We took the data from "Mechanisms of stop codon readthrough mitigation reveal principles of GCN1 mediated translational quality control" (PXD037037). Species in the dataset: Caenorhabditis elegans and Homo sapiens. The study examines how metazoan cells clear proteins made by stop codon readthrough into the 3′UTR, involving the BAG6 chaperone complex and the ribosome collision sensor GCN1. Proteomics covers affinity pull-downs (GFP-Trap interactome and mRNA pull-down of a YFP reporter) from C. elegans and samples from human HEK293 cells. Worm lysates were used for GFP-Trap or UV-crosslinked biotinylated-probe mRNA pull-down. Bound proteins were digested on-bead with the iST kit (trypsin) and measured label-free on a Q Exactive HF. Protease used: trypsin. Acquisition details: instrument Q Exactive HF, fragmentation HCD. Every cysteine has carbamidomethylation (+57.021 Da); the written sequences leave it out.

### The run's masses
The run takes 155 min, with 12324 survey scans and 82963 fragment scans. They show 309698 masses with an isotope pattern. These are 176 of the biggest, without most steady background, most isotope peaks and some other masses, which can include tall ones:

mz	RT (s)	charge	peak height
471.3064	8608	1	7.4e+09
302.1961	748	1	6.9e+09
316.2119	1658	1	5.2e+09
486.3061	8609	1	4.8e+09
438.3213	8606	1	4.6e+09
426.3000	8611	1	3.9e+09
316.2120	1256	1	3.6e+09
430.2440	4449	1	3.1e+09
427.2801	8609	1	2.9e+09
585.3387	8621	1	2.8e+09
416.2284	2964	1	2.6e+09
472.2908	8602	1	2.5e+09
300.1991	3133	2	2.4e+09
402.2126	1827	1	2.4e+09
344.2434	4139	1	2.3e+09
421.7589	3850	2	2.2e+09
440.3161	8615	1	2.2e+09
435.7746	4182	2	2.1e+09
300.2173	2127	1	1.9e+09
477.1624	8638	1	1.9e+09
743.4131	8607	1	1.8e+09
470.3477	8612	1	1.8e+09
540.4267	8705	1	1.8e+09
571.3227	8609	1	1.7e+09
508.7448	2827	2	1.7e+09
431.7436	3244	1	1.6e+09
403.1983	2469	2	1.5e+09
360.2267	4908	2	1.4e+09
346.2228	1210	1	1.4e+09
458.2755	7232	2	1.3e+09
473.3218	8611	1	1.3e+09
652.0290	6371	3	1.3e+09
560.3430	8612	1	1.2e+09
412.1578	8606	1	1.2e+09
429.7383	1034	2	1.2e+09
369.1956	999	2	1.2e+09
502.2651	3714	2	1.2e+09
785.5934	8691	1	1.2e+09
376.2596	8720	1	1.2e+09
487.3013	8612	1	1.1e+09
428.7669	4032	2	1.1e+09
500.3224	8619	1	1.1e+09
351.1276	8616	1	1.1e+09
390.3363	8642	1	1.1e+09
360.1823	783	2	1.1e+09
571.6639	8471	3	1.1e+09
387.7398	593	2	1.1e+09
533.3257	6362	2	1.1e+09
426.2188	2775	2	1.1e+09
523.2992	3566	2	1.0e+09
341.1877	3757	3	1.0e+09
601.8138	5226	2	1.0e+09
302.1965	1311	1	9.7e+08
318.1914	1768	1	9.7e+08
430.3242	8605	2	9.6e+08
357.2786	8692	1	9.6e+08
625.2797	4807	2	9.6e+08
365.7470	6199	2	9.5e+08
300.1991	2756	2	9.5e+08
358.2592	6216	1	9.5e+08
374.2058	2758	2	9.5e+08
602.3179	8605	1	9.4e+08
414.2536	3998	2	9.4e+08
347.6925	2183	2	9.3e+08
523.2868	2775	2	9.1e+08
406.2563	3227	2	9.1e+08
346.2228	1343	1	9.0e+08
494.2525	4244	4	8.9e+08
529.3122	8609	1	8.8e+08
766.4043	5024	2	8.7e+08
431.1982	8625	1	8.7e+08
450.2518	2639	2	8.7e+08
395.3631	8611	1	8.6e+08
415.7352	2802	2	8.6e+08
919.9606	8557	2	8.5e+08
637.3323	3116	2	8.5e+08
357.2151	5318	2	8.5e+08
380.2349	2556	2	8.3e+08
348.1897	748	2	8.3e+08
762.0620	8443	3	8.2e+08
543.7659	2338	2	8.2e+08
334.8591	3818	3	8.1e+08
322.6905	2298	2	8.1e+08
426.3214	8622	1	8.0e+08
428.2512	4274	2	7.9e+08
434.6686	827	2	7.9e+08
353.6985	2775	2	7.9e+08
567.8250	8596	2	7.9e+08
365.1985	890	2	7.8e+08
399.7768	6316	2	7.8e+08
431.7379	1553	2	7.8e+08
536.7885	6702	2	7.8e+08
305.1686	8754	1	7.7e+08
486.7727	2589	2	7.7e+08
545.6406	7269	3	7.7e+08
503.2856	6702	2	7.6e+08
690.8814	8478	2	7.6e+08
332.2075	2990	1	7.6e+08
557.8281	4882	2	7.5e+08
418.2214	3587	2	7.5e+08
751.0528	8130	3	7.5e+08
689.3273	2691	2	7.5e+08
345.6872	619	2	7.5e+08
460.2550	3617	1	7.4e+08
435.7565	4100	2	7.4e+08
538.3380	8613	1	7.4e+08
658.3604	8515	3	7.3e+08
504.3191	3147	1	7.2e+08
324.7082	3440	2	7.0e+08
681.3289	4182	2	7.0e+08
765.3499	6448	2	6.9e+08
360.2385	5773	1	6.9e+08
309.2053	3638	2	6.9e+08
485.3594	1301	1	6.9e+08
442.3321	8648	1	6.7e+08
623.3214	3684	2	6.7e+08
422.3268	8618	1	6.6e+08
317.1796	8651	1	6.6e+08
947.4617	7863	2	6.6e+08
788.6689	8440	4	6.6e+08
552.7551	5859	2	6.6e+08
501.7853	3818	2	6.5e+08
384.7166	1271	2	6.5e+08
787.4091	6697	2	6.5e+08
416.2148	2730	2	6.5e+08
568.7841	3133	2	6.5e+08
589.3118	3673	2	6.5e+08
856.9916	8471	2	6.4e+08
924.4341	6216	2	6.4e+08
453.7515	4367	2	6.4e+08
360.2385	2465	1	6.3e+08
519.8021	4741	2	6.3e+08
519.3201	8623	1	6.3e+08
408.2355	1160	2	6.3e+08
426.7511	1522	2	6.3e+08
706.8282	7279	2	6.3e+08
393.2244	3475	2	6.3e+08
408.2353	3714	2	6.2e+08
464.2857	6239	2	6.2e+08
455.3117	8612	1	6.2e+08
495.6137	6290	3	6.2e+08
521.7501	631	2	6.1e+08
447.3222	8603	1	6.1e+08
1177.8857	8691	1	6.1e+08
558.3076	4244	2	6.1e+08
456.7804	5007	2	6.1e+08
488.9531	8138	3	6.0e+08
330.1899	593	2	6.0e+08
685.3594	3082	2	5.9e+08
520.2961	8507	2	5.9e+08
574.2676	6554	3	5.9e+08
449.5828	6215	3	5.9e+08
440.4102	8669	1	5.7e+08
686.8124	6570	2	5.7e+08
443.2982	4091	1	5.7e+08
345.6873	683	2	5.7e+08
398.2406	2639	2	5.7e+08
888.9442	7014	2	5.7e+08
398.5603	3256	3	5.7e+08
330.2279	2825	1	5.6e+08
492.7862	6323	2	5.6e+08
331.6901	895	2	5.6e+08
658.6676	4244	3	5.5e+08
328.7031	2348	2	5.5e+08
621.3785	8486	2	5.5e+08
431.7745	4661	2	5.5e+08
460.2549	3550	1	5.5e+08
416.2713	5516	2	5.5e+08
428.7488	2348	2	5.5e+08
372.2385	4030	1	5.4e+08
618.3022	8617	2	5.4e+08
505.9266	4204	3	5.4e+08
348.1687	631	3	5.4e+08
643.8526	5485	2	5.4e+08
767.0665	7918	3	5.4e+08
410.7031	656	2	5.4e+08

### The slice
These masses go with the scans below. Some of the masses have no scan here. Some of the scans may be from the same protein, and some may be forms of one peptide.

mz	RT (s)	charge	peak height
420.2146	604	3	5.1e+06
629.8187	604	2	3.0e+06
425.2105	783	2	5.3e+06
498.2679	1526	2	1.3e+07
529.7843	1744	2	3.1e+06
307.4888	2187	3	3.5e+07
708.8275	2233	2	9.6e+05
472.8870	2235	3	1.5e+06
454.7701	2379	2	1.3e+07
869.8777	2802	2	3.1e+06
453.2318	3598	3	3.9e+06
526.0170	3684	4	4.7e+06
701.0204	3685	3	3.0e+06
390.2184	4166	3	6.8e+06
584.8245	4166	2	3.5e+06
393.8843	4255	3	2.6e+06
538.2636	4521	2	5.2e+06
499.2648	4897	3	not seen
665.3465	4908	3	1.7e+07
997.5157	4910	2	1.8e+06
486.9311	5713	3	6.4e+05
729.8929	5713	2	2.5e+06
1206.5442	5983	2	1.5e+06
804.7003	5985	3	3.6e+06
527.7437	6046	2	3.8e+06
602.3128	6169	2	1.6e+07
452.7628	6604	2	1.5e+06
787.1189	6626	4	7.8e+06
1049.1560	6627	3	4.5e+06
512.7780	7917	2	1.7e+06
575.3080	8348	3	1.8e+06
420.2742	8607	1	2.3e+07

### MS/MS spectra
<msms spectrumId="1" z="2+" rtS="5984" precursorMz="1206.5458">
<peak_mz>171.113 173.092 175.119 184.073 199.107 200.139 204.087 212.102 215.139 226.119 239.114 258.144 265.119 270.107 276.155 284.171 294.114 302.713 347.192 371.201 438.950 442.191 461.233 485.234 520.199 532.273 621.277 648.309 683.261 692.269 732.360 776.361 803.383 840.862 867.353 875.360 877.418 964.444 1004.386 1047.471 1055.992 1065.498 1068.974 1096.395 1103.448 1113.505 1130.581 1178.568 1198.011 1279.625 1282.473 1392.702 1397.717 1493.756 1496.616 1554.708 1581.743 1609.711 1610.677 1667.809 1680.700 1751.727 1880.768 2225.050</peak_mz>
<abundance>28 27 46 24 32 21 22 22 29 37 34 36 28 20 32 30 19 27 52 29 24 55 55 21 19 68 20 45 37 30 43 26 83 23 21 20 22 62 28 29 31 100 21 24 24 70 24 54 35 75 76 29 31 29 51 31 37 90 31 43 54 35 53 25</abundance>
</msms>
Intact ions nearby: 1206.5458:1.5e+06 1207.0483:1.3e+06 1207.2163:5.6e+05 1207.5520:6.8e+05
Proposed sequence: ADDENRSSEYDTLLAAEANAEK - 99%
Protein: Staphylococcal nuclease domain-containing protein 1 (tsn-1, Q19328)
Peak assignments:
ion	m/z
y2	276.155
y3	347.192
y4	461.233
y5	532.273
y7	732.360
y8	803.383
y19^2+	1055.992
y20^2+	1113.505
b8	875.360
b9	1004.386
b11	1282.473
b12^2+	692.269
b13	1496.616
b14	1609.711
b15^2+	840.862
b20^2+	1068.974
y2-H2O	258.144
y19-NH3^2+	1047.471
b6-H2O	683.261
parent-NH3^2+	1198.011

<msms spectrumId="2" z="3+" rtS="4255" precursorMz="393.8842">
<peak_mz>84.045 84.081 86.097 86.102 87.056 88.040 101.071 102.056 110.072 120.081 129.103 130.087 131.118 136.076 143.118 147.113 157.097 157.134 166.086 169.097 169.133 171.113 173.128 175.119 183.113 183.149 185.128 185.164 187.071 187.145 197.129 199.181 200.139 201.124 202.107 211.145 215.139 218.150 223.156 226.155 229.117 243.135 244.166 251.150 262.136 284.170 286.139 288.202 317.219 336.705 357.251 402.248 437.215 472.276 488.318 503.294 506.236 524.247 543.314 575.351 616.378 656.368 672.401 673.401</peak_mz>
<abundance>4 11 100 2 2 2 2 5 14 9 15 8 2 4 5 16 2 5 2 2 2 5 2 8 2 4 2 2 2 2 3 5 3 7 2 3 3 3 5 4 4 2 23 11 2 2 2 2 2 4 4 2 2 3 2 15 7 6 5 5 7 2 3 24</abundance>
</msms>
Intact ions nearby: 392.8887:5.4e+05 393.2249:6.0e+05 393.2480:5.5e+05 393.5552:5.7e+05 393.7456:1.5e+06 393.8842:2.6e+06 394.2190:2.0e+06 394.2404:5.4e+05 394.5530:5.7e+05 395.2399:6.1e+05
Proposed sequence: HLEGSIADLPK - 99%
Protein: Nuclear Pore complex Protein (npp-3, Q21436)
Peak assignments:
ion	m/z
y1	147.113
y2	244.166
y3	357.251
y4	472.276
y5	543.314
b2	251.150
b4	437.215
b5	524.247
y1-H2O	129.103
y1-NH3	130.087
y2-H2O	226.155
b5-H2O	506.236
a2	223.156
internal IA-CO	157.134
internal SI-CO	173.128
internal SI-H2O	183.113
internal LP-CO	183.149
internal IA	185.128
internal EG	187.071
internal SI	201.124
internal LP	211.145
internal LE-CO	215.139
internal DL	229.117
internal LE	243.135
imm E-H2O	84.045
imm K-NH3	84.081
imm L/I	86.097
imm D	88.040
imm E	102.056
imm H	110.072

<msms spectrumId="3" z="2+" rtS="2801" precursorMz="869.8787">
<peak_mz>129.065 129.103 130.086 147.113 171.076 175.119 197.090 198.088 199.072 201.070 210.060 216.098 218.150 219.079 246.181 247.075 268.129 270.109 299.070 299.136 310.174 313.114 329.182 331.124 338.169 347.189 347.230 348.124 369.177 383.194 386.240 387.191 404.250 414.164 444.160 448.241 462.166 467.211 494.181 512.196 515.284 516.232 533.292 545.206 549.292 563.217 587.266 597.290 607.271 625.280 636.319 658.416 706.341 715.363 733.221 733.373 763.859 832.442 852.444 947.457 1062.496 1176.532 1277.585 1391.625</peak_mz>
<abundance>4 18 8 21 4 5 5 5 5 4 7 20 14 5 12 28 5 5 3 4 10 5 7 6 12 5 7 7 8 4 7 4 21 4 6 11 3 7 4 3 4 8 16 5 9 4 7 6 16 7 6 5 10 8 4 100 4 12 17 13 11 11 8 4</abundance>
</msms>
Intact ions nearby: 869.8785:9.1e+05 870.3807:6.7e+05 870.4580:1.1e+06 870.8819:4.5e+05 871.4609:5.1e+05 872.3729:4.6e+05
Proposed sequence: MDTNTNDDVPSTTEAK - 99%
Protein: SWI/SNF complex subunit SMARCC2 (swsn-1, H8ESF3)
Peak assignments:
ion	m/z
y1	147.113
y2	218.150
y3	347.189
y4	448.241
y5	549.292
y6	636.319
y7	733.373
y8	832.442
y10	1062.496
y11	1176.532
y12	1277.585
y13	1391.625
b2	247.075
b3	348.124
b4	462.166
b5	563.217
y1-H2O	129.103
y1-NH3	130.086
y3-H2O	329.182
y7-H2O	715.363
b4-H2O	444.160
b5-H2O	545.206
a2	219.079
internal TN-H2O	198.088
internal TN	216.098
internal DTN-H2O	313.114
internal DTN	331.124
internal PSTT	387.191
internal PSTTE	516.232
internal PSTTEA	587.266

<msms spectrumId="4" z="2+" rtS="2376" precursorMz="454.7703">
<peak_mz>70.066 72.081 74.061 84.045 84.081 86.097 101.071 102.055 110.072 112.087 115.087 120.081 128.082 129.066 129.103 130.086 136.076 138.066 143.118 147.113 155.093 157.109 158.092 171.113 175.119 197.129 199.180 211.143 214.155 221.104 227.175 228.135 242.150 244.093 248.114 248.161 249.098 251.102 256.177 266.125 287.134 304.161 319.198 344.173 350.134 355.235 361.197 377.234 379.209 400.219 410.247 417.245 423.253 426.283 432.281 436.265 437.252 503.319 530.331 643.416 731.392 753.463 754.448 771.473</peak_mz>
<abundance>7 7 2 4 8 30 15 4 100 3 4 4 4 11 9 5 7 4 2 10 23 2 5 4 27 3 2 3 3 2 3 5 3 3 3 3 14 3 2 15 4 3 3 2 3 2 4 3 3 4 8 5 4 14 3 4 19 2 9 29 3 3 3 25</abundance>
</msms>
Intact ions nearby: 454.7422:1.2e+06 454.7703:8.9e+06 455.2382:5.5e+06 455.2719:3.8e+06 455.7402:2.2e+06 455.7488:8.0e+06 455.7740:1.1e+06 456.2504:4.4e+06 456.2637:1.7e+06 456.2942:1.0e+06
Proposed sequence: HQLILER - 99%
Protein: SWI/SNF complex subunit SMARCC2 (swsn-1, H8ESF3)
Peak assignments:
ion	m/z
y1	175.119
y2	304.161
y3	417.245
y4	530.331
y5	643.416
y6	771.473
b2	266.125
b3	379.209
y1-H2O	157.109
y1-NH3	158.092
y2-NH3	287.134
y3-NH3	400.219
y6-H2O	753.463
y6-NH3	754.448
y6-H2O^2+	377.234
b2-H2O	248.114
b2-NH3	249.098
b3-H2O	361.197
internal LI-CO	199.180
internal QL-CO	214.155
internal LI	227.175
internal QL	242.150
internal QLI	355.235
imm E-H2O	84.045
imm L/I	86.097
imm Q	101.071
imm E	102.055
imm H	110.072
imm R-NH3	112.087

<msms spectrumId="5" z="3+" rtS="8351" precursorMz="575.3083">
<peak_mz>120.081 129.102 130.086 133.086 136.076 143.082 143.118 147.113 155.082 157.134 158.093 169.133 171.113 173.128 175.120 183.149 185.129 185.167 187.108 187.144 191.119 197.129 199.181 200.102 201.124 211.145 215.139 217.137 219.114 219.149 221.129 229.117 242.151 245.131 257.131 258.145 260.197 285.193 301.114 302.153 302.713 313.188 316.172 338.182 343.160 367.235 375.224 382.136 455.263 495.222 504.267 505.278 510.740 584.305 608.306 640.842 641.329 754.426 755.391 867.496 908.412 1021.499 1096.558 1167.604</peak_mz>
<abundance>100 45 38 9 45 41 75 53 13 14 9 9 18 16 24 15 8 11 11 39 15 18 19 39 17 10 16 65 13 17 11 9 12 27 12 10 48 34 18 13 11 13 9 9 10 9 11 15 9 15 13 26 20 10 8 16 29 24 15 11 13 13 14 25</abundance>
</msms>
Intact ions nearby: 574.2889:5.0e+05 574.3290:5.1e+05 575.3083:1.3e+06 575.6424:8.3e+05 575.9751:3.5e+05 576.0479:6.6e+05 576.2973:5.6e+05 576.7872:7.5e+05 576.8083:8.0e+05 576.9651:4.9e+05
Proposed sequence: AAGIMLANDLIHEDLK - 99%
Protein: Nuclear Pore complex Protein (npp-3, Q21436)
Peak assignments:
ion	m/z
y1	147.113
y2	260.197
y3	375.224
y4	504.267
y5	641.329
y7	867.496
y9	1096.558
y10	1167.604
y10^2+	584.305
y11^2+	640.842
b2	143.082
b3	200.102
b4	313.188
y1-H2O	129.102
y1-NH3	130.086
a4	285.193
internal AGI	242.151
internal AND	301.114
internal GIM	302.153
internal MLA	316.172
internal NDL	343.160
internal HED	382.136
internal IHED	495.222

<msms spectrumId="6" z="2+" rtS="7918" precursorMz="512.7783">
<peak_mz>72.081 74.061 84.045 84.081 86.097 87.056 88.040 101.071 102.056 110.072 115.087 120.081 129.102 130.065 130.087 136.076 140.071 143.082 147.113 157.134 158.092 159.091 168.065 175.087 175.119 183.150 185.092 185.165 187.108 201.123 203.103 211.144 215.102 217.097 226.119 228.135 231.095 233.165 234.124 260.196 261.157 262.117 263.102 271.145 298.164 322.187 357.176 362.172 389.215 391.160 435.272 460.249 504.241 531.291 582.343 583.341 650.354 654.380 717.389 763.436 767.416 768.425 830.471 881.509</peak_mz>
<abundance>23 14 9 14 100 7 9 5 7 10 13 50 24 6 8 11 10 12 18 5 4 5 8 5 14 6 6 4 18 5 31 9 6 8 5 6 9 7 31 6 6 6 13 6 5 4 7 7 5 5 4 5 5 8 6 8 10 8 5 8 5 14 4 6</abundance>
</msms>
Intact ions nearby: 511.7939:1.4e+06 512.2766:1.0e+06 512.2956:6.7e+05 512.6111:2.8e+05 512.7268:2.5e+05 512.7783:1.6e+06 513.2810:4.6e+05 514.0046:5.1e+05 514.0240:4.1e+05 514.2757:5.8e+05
Proposed sequence: NFIENFIK - 99%
Protein: VWFA domain-containing protein (ints-6, B7WN63)
Peak assignments:
ion	m/z
y1	147.113
y2	260.196
y4^2+	261.157
y5	650.354
y6	763.436
b2	262.117
b4	504.241
y1-H2O	129.102
y1-NH3	130.087
a1	87.056
a2	234.124
internal IEN	357.176
internal ENF	391.160
imm E-H2O	84.045
imm K-NH3	84.081
imm L/I	86.097
imm E	102.056
imm F	120.081

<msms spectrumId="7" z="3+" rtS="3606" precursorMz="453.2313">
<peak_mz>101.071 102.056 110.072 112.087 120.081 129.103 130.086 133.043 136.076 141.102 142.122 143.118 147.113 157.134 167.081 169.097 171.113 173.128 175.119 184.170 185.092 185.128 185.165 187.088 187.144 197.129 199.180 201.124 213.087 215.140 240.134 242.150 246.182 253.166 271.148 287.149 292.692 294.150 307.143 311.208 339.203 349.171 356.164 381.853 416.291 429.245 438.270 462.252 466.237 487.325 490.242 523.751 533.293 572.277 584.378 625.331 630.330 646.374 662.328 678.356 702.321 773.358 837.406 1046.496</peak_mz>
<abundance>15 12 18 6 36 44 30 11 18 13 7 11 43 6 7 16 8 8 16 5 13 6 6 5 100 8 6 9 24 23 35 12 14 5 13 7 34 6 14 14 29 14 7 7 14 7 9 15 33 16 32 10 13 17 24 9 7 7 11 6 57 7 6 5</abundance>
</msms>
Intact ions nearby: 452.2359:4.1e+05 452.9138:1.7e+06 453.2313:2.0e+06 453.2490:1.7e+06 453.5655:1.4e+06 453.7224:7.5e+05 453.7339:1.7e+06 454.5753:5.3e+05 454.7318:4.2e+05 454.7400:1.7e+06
Proposed sequence: TIPDIRPEECK - 99%
Protein: Probable N-acetylgalactosaminyltransferase 7 (gly-7, O61397)
Peak assignments:
ion	m/z
y1	147.113
y2	307.143
y7^2+	466.237
y8	1046.496
y8^2+	523.751
y9^2+	572.277
y9^3+	381.853
b2	215.140
y1-H2O	129.103
y1-NH3	130.086
b2-H2O	197.129
a2	187.144
imm E	102.056
imm R-NH3	112.087
imm C(cam)	133.043

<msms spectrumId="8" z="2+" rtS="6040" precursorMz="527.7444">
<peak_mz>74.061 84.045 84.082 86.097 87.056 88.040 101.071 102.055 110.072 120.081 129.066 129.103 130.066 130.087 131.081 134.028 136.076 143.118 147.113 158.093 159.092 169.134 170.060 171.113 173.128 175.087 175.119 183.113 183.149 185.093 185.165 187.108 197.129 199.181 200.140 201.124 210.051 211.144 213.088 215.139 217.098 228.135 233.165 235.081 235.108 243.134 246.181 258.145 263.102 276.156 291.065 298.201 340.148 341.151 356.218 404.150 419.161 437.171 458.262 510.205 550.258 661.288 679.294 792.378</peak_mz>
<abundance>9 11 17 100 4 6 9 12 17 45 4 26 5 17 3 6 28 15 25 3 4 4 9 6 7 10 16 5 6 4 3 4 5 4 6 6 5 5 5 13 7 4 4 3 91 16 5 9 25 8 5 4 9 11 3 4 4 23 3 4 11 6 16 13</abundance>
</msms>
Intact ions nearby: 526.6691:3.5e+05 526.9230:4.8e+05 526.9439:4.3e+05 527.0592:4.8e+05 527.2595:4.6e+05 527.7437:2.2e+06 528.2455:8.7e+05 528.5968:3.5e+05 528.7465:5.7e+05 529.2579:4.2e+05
Proposed sequence: not identified

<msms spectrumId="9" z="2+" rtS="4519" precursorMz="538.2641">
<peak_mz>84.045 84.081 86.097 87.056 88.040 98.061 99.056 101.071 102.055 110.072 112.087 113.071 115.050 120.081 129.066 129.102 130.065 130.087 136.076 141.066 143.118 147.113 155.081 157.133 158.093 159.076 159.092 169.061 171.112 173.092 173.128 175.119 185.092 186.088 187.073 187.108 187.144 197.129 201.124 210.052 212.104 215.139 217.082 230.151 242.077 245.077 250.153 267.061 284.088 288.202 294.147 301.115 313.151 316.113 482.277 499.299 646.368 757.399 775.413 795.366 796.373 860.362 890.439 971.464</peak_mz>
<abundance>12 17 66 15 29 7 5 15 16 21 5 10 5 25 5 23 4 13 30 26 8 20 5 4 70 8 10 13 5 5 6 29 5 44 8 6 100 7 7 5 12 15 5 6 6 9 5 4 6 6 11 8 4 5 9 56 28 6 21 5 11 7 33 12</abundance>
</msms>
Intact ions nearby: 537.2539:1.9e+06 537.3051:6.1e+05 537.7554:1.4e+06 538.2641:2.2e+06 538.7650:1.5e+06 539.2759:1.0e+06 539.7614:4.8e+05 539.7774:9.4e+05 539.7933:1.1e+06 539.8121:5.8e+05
Proposed sequence: NADEFPNLR - 99%
Protein: Suppressor of presenilin-2 (spr-2, Q18240)
Peak assignments:
ion	m/z
y1	175.119
y2	288.202
y4	499.299
y4^2+	250.153
y5	646.368
y6	775.413
y7	890.439
b2	186.088
b3	301.115
y4-NH3	482.277
y6-H2O	757.399
b2-NH3	169.061
b3-NH3	284.088
a1	87.056
a2	158.093
internal AD-CO	159.076
internal AD	187.073
internal PN	212.104
internal DE-CO	217.082
internal DE	245.077
internal ADE	316.113
imm E-H2O	84.045
imm L/I	86.097
imm D	88.040
imm E	102.055
imm R-NH3	112.087
imm F	120.081

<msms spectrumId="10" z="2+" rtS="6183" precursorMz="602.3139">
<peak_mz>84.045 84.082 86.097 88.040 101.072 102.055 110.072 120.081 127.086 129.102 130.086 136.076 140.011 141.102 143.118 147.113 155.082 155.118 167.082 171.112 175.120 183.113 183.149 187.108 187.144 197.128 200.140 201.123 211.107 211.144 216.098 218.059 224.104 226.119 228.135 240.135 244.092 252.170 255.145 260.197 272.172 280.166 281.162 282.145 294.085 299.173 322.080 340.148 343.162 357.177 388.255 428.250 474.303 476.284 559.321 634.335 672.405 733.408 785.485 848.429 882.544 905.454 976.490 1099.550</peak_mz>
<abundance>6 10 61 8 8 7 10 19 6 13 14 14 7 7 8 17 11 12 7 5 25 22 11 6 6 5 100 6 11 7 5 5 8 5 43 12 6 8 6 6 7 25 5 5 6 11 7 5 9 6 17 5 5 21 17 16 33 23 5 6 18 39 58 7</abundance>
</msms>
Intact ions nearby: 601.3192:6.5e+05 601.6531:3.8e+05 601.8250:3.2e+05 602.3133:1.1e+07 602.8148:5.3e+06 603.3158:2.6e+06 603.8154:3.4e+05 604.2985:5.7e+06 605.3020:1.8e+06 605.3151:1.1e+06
Proposed sequence: NLAGDVCSIVR - 99%
Protein: SWI/SNF complex subunit SMARCC2 (swsn-1, H8ESF3)
Peak assignments:
ion	m/z
y1	175.120
y4	474.303
y5	634.335
y6	733.408
y7	848.429
y8	905.454
y9	976.490
b2	228.135
b3	299.173
b2-NH3	211.107
b3-H2O	281.162
b3-NH3	282.145
a2	200.140
internal SI-H2O	183.113
internal SI	201.123
internal AGD	244.092
internal AGDV	343.162
internal LAGD	357.177
imm L/I	86.097
imm D	88.040

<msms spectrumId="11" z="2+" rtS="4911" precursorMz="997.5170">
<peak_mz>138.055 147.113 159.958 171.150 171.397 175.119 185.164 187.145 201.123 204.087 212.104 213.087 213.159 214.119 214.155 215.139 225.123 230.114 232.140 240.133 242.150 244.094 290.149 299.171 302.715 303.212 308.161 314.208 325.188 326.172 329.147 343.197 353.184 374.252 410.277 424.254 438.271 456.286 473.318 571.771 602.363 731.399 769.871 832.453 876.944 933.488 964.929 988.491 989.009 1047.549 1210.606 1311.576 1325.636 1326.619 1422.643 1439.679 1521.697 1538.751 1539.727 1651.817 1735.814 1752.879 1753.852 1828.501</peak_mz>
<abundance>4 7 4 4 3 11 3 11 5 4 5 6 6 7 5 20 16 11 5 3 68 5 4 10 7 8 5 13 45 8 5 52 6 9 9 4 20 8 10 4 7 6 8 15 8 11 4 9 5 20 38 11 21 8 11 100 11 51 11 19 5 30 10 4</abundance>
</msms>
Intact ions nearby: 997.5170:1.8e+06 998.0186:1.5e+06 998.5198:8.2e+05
Proposed sequence: LQTLVNDYNTTEEVARK - 99%
Protein: Staphylococcal nuclease domain-containing protein 1 (tsn-1, Q19328)
Peak assignments:
ion	m/z
y1	147.113
y2	303.212
y3	374.252
y4	473.318
y5	602.363
y6	731.399
y7	832.453
y8	933.488
y9	1047.549
y10	1210.606
y11	1325.636
y12	1439.679
y13	1538.751
y13^2+	769.871
y14	1651.817
y15	1752.879
y15^2+	876.944
b2	242.150
b3	343.197
b4	456.286
b13	1521.697
y12-NH3	1422.643
b2-NH3	225.123
b3-H2O	325.188
b3-NH3	326.172
b4-H2O	438.271
a2	214.155
parent-NH3^2+	989.009
internal LV-CO	185.164
internal TL-CO	187.145
internal QT-H2O	212.104
internal LV	213.159
internal VN	214.119
internal TL	215.139
internal QT	230.114
internal TLV	314.208
internal VND	329.147

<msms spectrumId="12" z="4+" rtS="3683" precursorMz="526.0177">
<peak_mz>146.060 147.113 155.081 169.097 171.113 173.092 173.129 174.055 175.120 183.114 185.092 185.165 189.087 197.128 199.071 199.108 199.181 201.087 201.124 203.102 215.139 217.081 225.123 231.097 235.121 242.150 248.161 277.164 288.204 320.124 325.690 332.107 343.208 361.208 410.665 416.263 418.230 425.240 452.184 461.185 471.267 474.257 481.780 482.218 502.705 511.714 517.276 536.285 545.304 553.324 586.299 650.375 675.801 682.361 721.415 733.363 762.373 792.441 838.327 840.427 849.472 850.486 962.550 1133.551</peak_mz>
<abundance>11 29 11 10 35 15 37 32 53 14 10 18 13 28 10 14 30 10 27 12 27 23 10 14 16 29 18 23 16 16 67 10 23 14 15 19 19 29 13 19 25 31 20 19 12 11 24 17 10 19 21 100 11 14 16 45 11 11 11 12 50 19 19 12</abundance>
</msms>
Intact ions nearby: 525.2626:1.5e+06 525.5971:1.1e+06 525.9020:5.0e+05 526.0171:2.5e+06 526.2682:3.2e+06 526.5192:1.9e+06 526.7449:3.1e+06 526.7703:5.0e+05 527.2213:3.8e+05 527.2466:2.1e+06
Proposed sequence: TPASHDDNTTVLGAAPHQIR - 99%
Protein: Ubiquitin-like modifier-activating enzyme ATG7 (atg-7, G5EBK4)
Peak assignments:
ion	m/z
y1	175.120
y2	288.204
y3	416.263
y4	553.324
y4^2+	277.164
y5	650.375
y5^2+	325.690
y6	721.415
y6^2+	361.208
y7	792.441
y8	849.472
y8^2+	425.240
y9	962.550
y9^2+	481.780
b2	199.108
b8	838.327
b8-H2O^2+	410.665
b9-H2O^2+	461.185
b10-H2O^2+	511.714
a2	171.113
a3	242.150
internal PA	169.097
internal TV-CO	173.129
internal TV-H2O	183.114
internal TT-H2O	185.092
internal TV	201.124
internal TT	203.102
internal PH	235.121

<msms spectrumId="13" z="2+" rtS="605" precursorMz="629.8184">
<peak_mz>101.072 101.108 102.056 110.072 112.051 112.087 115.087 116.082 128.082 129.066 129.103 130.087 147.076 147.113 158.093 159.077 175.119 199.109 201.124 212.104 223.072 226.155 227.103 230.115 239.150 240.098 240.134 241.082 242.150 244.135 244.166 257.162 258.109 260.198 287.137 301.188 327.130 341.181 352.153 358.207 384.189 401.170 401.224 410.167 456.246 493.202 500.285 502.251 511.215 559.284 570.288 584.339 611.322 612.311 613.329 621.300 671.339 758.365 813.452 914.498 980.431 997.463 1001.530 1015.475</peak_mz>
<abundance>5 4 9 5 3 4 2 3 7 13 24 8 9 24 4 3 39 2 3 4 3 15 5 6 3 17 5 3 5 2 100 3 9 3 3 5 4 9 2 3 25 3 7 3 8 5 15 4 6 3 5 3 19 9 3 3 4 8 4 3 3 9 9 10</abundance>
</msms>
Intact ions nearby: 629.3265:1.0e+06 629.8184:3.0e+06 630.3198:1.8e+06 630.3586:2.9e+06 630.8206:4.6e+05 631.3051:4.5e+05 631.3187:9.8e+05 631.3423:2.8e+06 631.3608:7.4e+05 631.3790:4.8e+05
Proposed sequence: EQSTTQKPDPK - 99%
Protein: Nuclear Pore complex Protein (npp-3, Q21436)
Peak assignments:
ion	m/z
y1	147.113
y2	244.166
y4	456.246
y5	584.339
y7	813.452
y8	914.498
y9	1001.530
b2	258.109
b9	1015.475
y1-H2O	129.103
y1-NH3	130.087
y2-H2O	226.155
y3-H2O	341.181
b2-H2O	240.098
b2-NH3	241.082
b3-H2O	327.130
b9-H2O	997.463
a1	102.056
a2	230.115
parent-NH3^2+	621.300
internal QK	257.162
internal TQK	358.207
imm Q	101.072
imm K	101.108

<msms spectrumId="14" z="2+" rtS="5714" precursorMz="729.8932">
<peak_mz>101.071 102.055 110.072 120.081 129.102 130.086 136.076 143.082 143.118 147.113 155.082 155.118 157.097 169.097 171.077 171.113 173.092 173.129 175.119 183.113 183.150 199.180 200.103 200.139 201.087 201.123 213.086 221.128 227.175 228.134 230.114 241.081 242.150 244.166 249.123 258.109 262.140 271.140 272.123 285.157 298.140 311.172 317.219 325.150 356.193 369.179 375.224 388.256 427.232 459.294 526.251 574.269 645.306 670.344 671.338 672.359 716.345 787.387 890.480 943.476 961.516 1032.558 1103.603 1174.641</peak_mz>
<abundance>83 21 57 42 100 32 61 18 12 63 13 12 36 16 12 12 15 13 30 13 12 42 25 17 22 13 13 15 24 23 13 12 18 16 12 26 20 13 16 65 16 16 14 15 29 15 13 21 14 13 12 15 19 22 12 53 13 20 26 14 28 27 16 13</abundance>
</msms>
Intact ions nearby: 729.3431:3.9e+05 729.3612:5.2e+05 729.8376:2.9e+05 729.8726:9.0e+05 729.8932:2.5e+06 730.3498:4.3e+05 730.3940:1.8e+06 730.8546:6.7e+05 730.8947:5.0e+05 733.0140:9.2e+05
Proposed sequence: GVQAAAASCLAAAAVK - 99%
Protein: SWI/SNF complex subunit SMARCC2 (swsn-1, H8ESF3)
Peak assignments:
ion	m/z
y1	147.113
y3	317.219
y4	388.256
y5	459.294
y9	890.480
y10	961.516
y11	1032.558
y12	1103.603
y13	1174.641
b2	157.097
b3	285.157
b4	356.193
b5	427.232
y1-NH3	130.086
a2	129.102
internal AAS	230.114
internal AAV	242.150
internal QAA	271.140
imm Q	101.071

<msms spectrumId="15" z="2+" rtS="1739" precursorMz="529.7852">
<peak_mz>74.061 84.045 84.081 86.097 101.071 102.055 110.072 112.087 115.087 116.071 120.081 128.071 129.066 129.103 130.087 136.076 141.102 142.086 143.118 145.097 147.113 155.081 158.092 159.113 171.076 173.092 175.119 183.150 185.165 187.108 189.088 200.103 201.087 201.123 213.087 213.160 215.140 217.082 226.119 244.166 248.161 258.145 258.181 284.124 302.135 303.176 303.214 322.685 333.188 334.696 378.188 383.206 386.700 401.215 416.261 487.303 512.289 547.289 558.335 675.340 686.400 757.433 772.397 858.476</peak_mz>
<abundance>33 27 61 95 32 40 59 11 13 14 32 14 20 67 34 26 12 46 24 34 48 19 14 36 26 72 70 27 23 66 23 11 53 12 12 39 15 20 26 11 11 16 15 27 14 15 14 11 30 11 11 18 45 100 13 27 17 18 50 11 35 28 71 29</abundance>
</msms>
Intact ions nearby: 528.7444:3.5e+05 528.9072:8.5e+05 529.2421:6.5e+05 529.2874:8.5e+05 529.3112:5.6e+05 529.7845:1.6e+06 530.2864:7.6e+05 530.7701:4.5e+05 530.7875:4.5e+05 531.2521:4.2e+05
Proposed sequence: AETAQAAIQR - 99%
Protein: Ubiquitin-like modifier-activating enzyme ATG7 (atg-7, G5EBK4)
Peak assignments:
ion	m/z
y1	175.119
y2	303.176
y3	416.261
y4	487.303
y5	558.335
y6	686.400
y7	757.433
y8	858.476
b2	201.087
b3	302.135
y1-NH3	158.092
b3-H2O	284.124
a2	173.092
imm T	74.061
imm E-H2O	84.045
imm L/I	86.097
imm Q	101.071
imm E	102.055
imm R-NH3	112.087

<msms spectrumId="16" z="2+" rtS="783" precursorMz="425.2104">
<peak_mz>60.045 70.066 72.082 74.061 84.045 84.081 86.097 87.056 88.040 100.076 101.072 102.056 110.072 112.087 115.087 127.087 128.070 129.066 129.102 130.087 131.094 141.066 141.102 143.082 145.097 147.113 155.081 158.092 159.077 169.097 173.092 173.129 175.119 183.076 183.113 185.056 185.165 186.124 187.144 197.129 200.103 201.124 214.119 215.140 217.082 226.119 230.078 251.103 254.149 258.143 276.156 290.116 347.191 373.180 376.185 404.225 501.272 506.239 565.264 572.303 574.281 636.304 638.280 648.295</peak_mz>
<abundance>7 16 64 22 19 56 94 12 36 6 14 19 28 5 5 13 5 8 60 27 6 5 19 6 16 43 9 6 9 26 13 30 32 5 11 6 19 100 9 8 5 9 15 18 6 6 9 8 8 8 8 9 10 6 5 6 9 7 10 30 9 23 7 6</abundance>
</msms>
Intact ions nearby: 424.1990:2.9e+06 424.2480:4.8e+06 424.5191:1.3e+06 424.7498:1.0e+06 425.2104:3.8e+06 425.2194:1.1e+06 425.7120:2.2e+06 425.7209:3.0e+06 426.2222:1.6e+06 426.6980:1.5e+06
Proposed sequence: NVAAM[Oxidation]AEK - 99%
Protein: SWI/SNF complex subunit SMARCC2 (swsn-1, H8ESF3)
Peak assignments:
ion	m/z
y1	147.113
y2	276.156
y3	347.191
y5	565.264
y6	636.304
b2	214.119
y1-H2O	129.102
y1-NH3	130.087
y2-H2O	258.143
y6-CH4SO	572.303
a1	87.056
a2	186.124
internal AAM[Oxidation]	290.116
imm V	72.082
imm E-H2O	84.045
imm K-NH3	84.081
imm E	102.056

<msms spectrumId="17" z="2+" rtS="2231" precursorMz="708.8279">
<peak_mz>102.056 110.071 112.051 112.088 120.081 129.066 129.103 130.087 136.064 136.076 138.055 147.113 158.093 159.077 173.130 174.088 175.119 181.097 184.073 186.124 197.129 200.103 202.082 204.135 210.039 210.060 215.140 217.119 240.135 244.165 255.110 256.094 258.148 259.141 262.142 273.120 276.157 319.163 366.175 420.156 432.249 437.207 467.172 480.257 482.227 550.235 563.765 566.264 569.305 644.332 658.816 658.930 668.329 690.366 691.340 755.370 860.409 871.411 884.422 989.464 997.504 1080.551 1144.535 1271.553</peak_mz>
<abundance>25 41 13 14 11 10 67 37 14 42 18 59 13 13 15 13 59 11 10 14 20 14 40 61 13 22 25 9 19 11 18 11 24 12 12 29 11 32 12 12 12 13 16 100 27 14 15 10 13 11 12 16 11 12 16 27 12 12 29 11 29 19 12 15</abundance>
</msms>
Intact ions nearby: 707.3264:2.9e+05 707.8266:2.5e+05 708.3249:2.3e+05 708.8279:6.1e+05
Proposed sequence: NSAM[Oxidation]LEGEHLDGK - 99%
Protein: Glucosidase II subunit alpha (aagr-3, Q9U3F8)
Peak assignments:
ion	m/z
y1	147.113
y2	204.135
y3	319.163
y4	432.249
y5	569.305
y7	755.370
y8	884.422
y9	997.504
y10	1144.535
b2	202.082
b3	273.120
b4	420.156
y1-H2O	129.103
y1-NH3	130.087
y2-H2O	186.124
y10-H2O^2+	563.765
b2-H2O	184.073
b3-H2O	255.110
b3-NH3	256.094
a2	174.088
imm E	102.056
imm H	110.071

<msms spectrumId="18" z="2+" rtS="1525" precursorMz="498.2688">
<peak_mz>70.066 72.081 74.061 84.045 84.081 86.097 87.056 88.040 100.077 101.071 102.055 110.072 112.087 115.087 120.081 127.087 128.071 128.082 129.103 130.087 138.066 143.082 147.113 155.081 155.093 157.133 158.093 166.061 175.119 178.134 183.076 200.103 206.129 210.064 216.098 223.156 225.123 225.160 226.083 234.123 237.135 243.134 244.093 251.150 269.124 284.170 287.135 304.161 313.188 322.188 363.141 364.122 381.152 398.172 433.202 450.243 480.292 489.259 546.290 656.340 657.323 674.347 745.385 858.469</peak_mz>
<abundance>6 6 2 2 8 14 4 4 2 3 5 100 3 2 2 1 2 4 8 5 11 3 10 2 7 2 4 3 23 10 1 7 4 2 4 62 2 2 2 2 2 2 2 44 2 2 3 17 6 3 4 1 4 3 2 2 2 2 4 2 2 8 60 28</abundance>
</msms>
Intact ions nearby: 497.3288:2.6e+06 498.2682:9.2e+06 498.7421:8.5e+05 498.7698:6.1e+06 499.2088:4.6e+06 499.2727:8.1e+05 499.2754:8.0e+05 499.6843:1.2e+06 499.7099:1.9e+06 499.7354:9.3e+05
Proposed sequence: HLAQIEER - 99%
Protein: SWI/SNF complex subunit SMARCC2 (swsn-1, H8ESF3)
Peak assignments:
ion	m/z
y1	175.119
y2	304.161
y3	433.202
y4	546.290
y5	674.347
y6	745.385
y7	858.469
b2	251.150
b3	322.188
b4	450.243
y1-NH3	158.093
y2-NH3	287.135
y5-H2O	656.340
y5-NH3	657.323
a2	223.156
parent-H2O^2+	489.259
internal AQ	200.103
internal IE-H2O	225.123
internal IE	243.134
internal LAQ	313.188
imm E-H2O	84.045
imm L/I	86.097
imm Q	101.071
imm E	102.055
imm H	110.072
imm R-NH3	112.087

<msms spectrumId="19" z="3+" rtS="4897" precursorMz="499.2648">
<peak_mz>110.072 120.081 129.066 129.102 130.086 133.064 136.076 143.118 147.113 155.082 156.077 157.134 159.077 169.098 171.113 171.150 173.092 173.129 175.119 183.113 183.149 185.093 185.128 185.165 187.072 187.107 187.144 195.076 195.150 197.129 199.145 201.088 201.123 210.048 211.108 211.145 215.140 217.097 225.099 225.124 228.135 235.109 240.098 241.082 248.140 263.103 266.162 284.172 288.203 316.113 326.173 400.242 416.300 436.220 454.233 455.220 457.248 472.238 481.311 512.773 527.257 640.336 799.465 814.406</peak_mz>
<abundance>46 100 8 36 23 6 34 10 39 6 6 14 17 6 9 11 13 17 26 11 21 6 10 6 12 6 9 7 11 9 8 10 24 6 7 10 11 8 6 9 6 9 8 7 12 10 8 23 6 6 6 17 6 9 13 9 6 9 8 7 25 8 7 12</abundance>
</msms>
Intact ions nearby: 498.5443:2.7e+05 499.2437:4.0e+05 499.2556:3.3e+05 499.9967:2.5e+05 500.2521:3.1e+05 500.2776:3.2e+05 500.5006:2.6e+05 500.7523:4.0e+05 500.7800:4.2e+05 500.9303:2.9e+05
Proposed sequence: QEITPLSSLGADHK - 90%
Protein: Ubiquitin-like modifier-activating enzyme ATG7 (atg-7, G5EBK4)
Peak assignments:
ion	m/z
y1	147.113
y2	284.172
y5	527.257
y6	640.336
y8	814.406
y10^2+	512.773
b4	472.238
y1-H2O	129.102
y1-NH3	130.086
y2-H2O	266.162
b2-H2O	240.098
b2-NH3	241.082
b4-H2O	454.233
imm H	110.072

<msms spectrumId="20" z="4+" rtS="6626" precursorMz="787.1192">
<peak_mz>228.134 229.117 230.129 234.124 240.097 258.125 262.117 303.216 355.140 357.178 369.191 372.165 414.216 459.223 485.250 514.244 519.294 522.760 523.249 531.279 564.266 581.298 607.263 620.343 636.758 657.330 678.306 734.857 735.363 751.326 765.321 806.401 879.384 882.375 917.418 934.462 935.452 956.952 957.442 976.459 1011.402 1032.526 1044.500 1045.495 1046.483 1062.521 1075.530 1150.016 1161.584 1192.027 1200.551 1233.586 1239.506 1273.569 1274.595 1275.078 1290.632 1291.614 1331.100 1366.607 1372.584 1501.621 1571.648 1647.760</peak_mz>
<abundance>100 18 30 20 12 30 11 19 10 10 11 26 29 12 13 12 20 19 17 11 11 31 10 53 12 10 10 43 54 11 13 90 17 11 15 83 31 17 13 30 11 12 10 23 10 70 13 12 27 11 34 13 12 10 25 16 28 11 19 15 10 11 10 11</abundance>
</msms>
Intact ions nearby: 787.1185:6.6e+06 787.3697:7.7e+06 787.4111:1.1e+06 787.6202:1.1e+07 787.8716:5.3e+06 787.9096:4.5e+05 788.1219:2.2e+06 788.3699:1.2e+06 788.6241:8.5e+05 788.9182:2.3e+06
Proposed sequence: NIWANFTEEQHQEEVEVQQADTSERK - 99%
Protein: Staphylococcal nuclease domain-containing protein 1 (tsn-1, Q19328)
Peak assignments:
ion	m/z
y2	303.216
y4	519.294
y5	620.343
y6	735.363
y7	806.401
y8	934.462
y9	1062.521
y10	1161.584
y10^2+	581.298
y11	1290.632
y14	1647.760
y16^2+	956.952
y19^2+	1150.016
y20^2+	1200.551
y22^2+	1331.100
y23^2+	1366.607
b2	228.134
b3	414.216
b4	485.250
b8	976.459
y8-NH3	917.418
y8-NH3^2+	459.223
y9-H2O	1044.500
y9-NH3	1045.495
y9-H2O^2+	522.760
y9-NH3^2+	523.249
y20-NH3^2+	1192.027
internal EV	229.117
internal WA-CO	230.129
internal NF-CO	234.124
internal WA	258.125
internal NF	262.117
internal EVQ	357.178
internal WAN	372.165

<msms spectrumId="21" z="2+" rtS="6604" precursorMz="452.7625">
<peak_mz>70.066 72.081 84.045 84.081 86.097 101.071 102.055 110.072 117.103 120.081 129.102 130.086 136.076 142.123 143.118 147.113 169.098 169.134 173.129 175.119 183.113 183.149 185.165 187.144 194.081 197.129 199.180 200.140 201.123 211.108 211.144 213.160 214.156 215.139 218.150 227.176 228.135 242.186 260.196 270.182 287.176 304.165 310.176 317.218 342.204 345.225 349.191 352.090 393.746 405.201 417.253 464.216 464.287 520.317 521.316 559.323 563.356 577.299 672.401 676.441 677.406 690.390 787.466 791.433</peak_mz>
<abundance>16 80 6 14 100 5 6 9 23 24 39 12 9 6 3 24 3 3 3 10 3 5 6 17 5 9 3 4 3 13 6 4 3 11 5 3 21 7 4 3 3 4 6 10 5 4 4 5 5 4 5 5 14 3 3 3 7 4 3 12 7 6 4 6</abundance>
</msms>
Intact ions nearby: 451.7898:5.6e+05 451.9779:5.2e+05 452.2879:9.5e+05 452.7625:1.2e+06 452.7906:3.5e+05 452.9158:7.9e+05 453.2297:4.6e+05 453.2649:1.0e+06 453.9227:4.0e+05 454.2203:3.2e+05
Proposed sequence: ITLLDMAK - 99%
Protein: VWFA domain-containing protein (ints-6, B7WN63)
Peak assignments:
ion	m/z
y1	147.113
y2	218.150
y3	349.191
y4	464.216
y5	577.299
y6	690.390
y7	791.433
b2	215.139
y1-H2O	129.102
y1-NH3	130.086
y2-H2O	200.140
y2-NH3	201.123
b2-H2O	197.129
a2	187.144
internal LLD	342.204
imm K-NH3	84.081
imm L/I	86.097

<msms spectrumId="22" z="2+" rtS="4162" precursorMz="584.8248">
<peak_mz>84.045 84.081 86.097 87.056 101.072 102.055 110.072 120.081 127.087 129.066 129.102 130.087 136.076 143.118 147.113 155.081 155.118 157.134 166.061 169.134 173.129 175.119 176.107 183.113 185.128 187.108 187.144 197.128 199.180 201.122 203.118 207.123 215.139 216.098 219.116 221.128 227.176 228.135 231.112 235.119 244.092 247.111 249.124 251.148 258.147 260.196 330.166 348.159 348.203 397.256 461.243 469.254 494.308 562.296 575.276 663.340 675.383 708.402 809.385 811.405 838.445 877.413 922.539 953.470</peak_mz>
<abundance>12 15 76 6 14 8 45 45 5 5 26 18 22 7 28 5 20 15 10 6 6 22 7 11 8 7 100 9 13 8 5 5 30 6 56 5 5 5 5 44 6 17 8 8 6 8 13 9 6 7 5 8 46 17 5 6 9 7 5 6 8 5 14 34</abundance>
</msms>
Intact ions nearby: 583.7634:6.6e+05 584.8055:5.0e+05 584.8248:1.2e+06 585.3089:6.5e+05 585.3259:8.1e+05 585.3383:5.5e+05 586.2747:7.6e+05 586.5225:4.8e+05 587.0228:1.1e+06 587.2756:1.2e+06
Proposed sequence: M[Oxidation]VTIVDPHIK - 99%
Protein: Glucosidase II subunit alpha (aagr-3, Q9U3F8)
Peak assignments:
ion	m/z
y1	147.113
y2	260.196
y3	397.256
y4	494.308
y6	708.402
y8	922.539
b2	247.111
b3	348.159
b4	461.243
y1-H2O	129.102
y1-NH3	130.087
b2-CH4SO	183.113
a2	219.116
internal PHI	348.203
imm K-NH3	84.081
imm L/I	86.097
imm H	110.072

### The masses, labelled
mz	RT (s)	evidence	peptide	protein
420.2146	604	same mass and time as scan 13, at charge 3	EQSTTQKPDPK	npp-3
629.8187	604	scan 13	EQSTTQKPDPK	npp-3
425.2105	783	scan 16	NVAAM[Oxidation]AEK	swsn-1
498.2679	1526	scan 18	HLAQIEER	swsn-1
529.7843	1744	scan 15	AETAQAAIQR	atg-7
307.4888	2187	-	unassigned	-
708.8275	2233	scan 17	NSAM[Oxidation]LEGEHLDGK	aagr-3
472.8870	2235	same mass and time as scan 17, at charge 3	NSAM[Oxidation]LEGEHLDGK	aagr-3
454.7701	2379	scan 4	HQLILER	swsn-1
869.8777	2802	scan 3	MDTNTNDDVPSTTEAK	swsn-1
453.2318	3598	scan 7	TIPDIRPEECK	gly-7
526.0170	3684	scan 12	TPASHDDNTTVLGAAPHQIR	atg-7
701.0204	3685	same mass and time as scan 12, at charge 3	TPASHDDNTTVLGAAPHQIR	atg-7
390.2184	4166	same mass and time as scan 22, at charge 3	M[Oxidation]VTIVDPHIK	aagr-3
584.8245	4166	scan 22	M[Oxidation]VTIVDPHIK	aagr-3
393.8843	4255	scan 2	HLEGSIADLPK	npp-3
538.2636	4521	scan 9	NADEFPNLR	spr-2
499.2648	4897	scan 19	QEITPLSSLGADHK	atg-7
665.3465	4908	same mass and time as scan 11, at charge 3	LQTLVNDYNTTEEVARK	tsn-1
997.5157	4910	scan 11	LQTLVNDYNTTEEVARK	tsn-1
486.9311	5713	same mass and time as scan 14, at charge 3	GVQAAAASCLAAAAVK	swsn-1
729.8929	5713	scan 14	GVQAAAASCLAAAAVK	swsn-1
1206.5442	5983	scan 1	ADDENRSSEYDTLLAAEANAEK	tsn-1
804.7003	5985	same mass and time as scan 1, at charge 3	ADDENRSSEYDTLLAAEANAEK	tsn-1
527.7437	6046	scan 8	unassigned	-
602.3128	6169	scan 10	NLAGDVCSIVR	swsn-1
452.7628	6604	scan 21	ITLLDMAK	ints-6
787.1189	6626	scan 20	NIWANFTEEQHQEEVEVQQADTSERK	tsn-1
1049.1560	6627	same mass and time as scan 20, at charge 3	NIWANFTEEQHQEEVEVQQADTSERK	tsn-1
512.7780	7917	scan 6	NFIENFIK	ints-6
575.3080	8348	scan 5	AAGIMLANDLIHEDLK	npp-3
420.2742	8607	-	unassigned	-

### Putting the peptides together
- Scans 1, 11 and 20: 3 peptides of Staphylococcal nuclease domain-containing protein 1 (tsn-1, Q19328). These scans cover residues 463-484, 664-689 and 882-898 of its 914 residues.
- Scans 2, 5 and 13: 3 peptides of Nuclear Pore complex Protein (npp-3, Q21436). These scans cover residues 389-399, 1432-1442 and 1446-1461 of its 1696 residues.
- Scans 3, 4, 10, 14, 16 and 18: 6 peptides of SWI/SNF complex subunit SMARCC2 (swsn-1, H8ESF3). These scans cover residues 148-158, 388-395, 424-439, 445-460, 463-470 and 513-519 of its 792 residues.
- Scans 6 and 21: 2 peptides of VWFA domain-containing protein (ints-6, B7WN63). These scans cover residues 30-37 and 587-594 of its 872 residues.
- Scans 12, 15 and 19: 3 peptides of Ubiquitin-like modifier-activating enzyme ATG7 (atg-7, G5EBK4). These scans cover residues 148-161, 382-391 and 554-573 of its 647 residues.
- Scans 17 and 22: 2 peptides of Glucosidase II subunit alpha (aagr-3, Q9U3F8). These scans cover residues 423-432 and 834-846 of its 910 residues.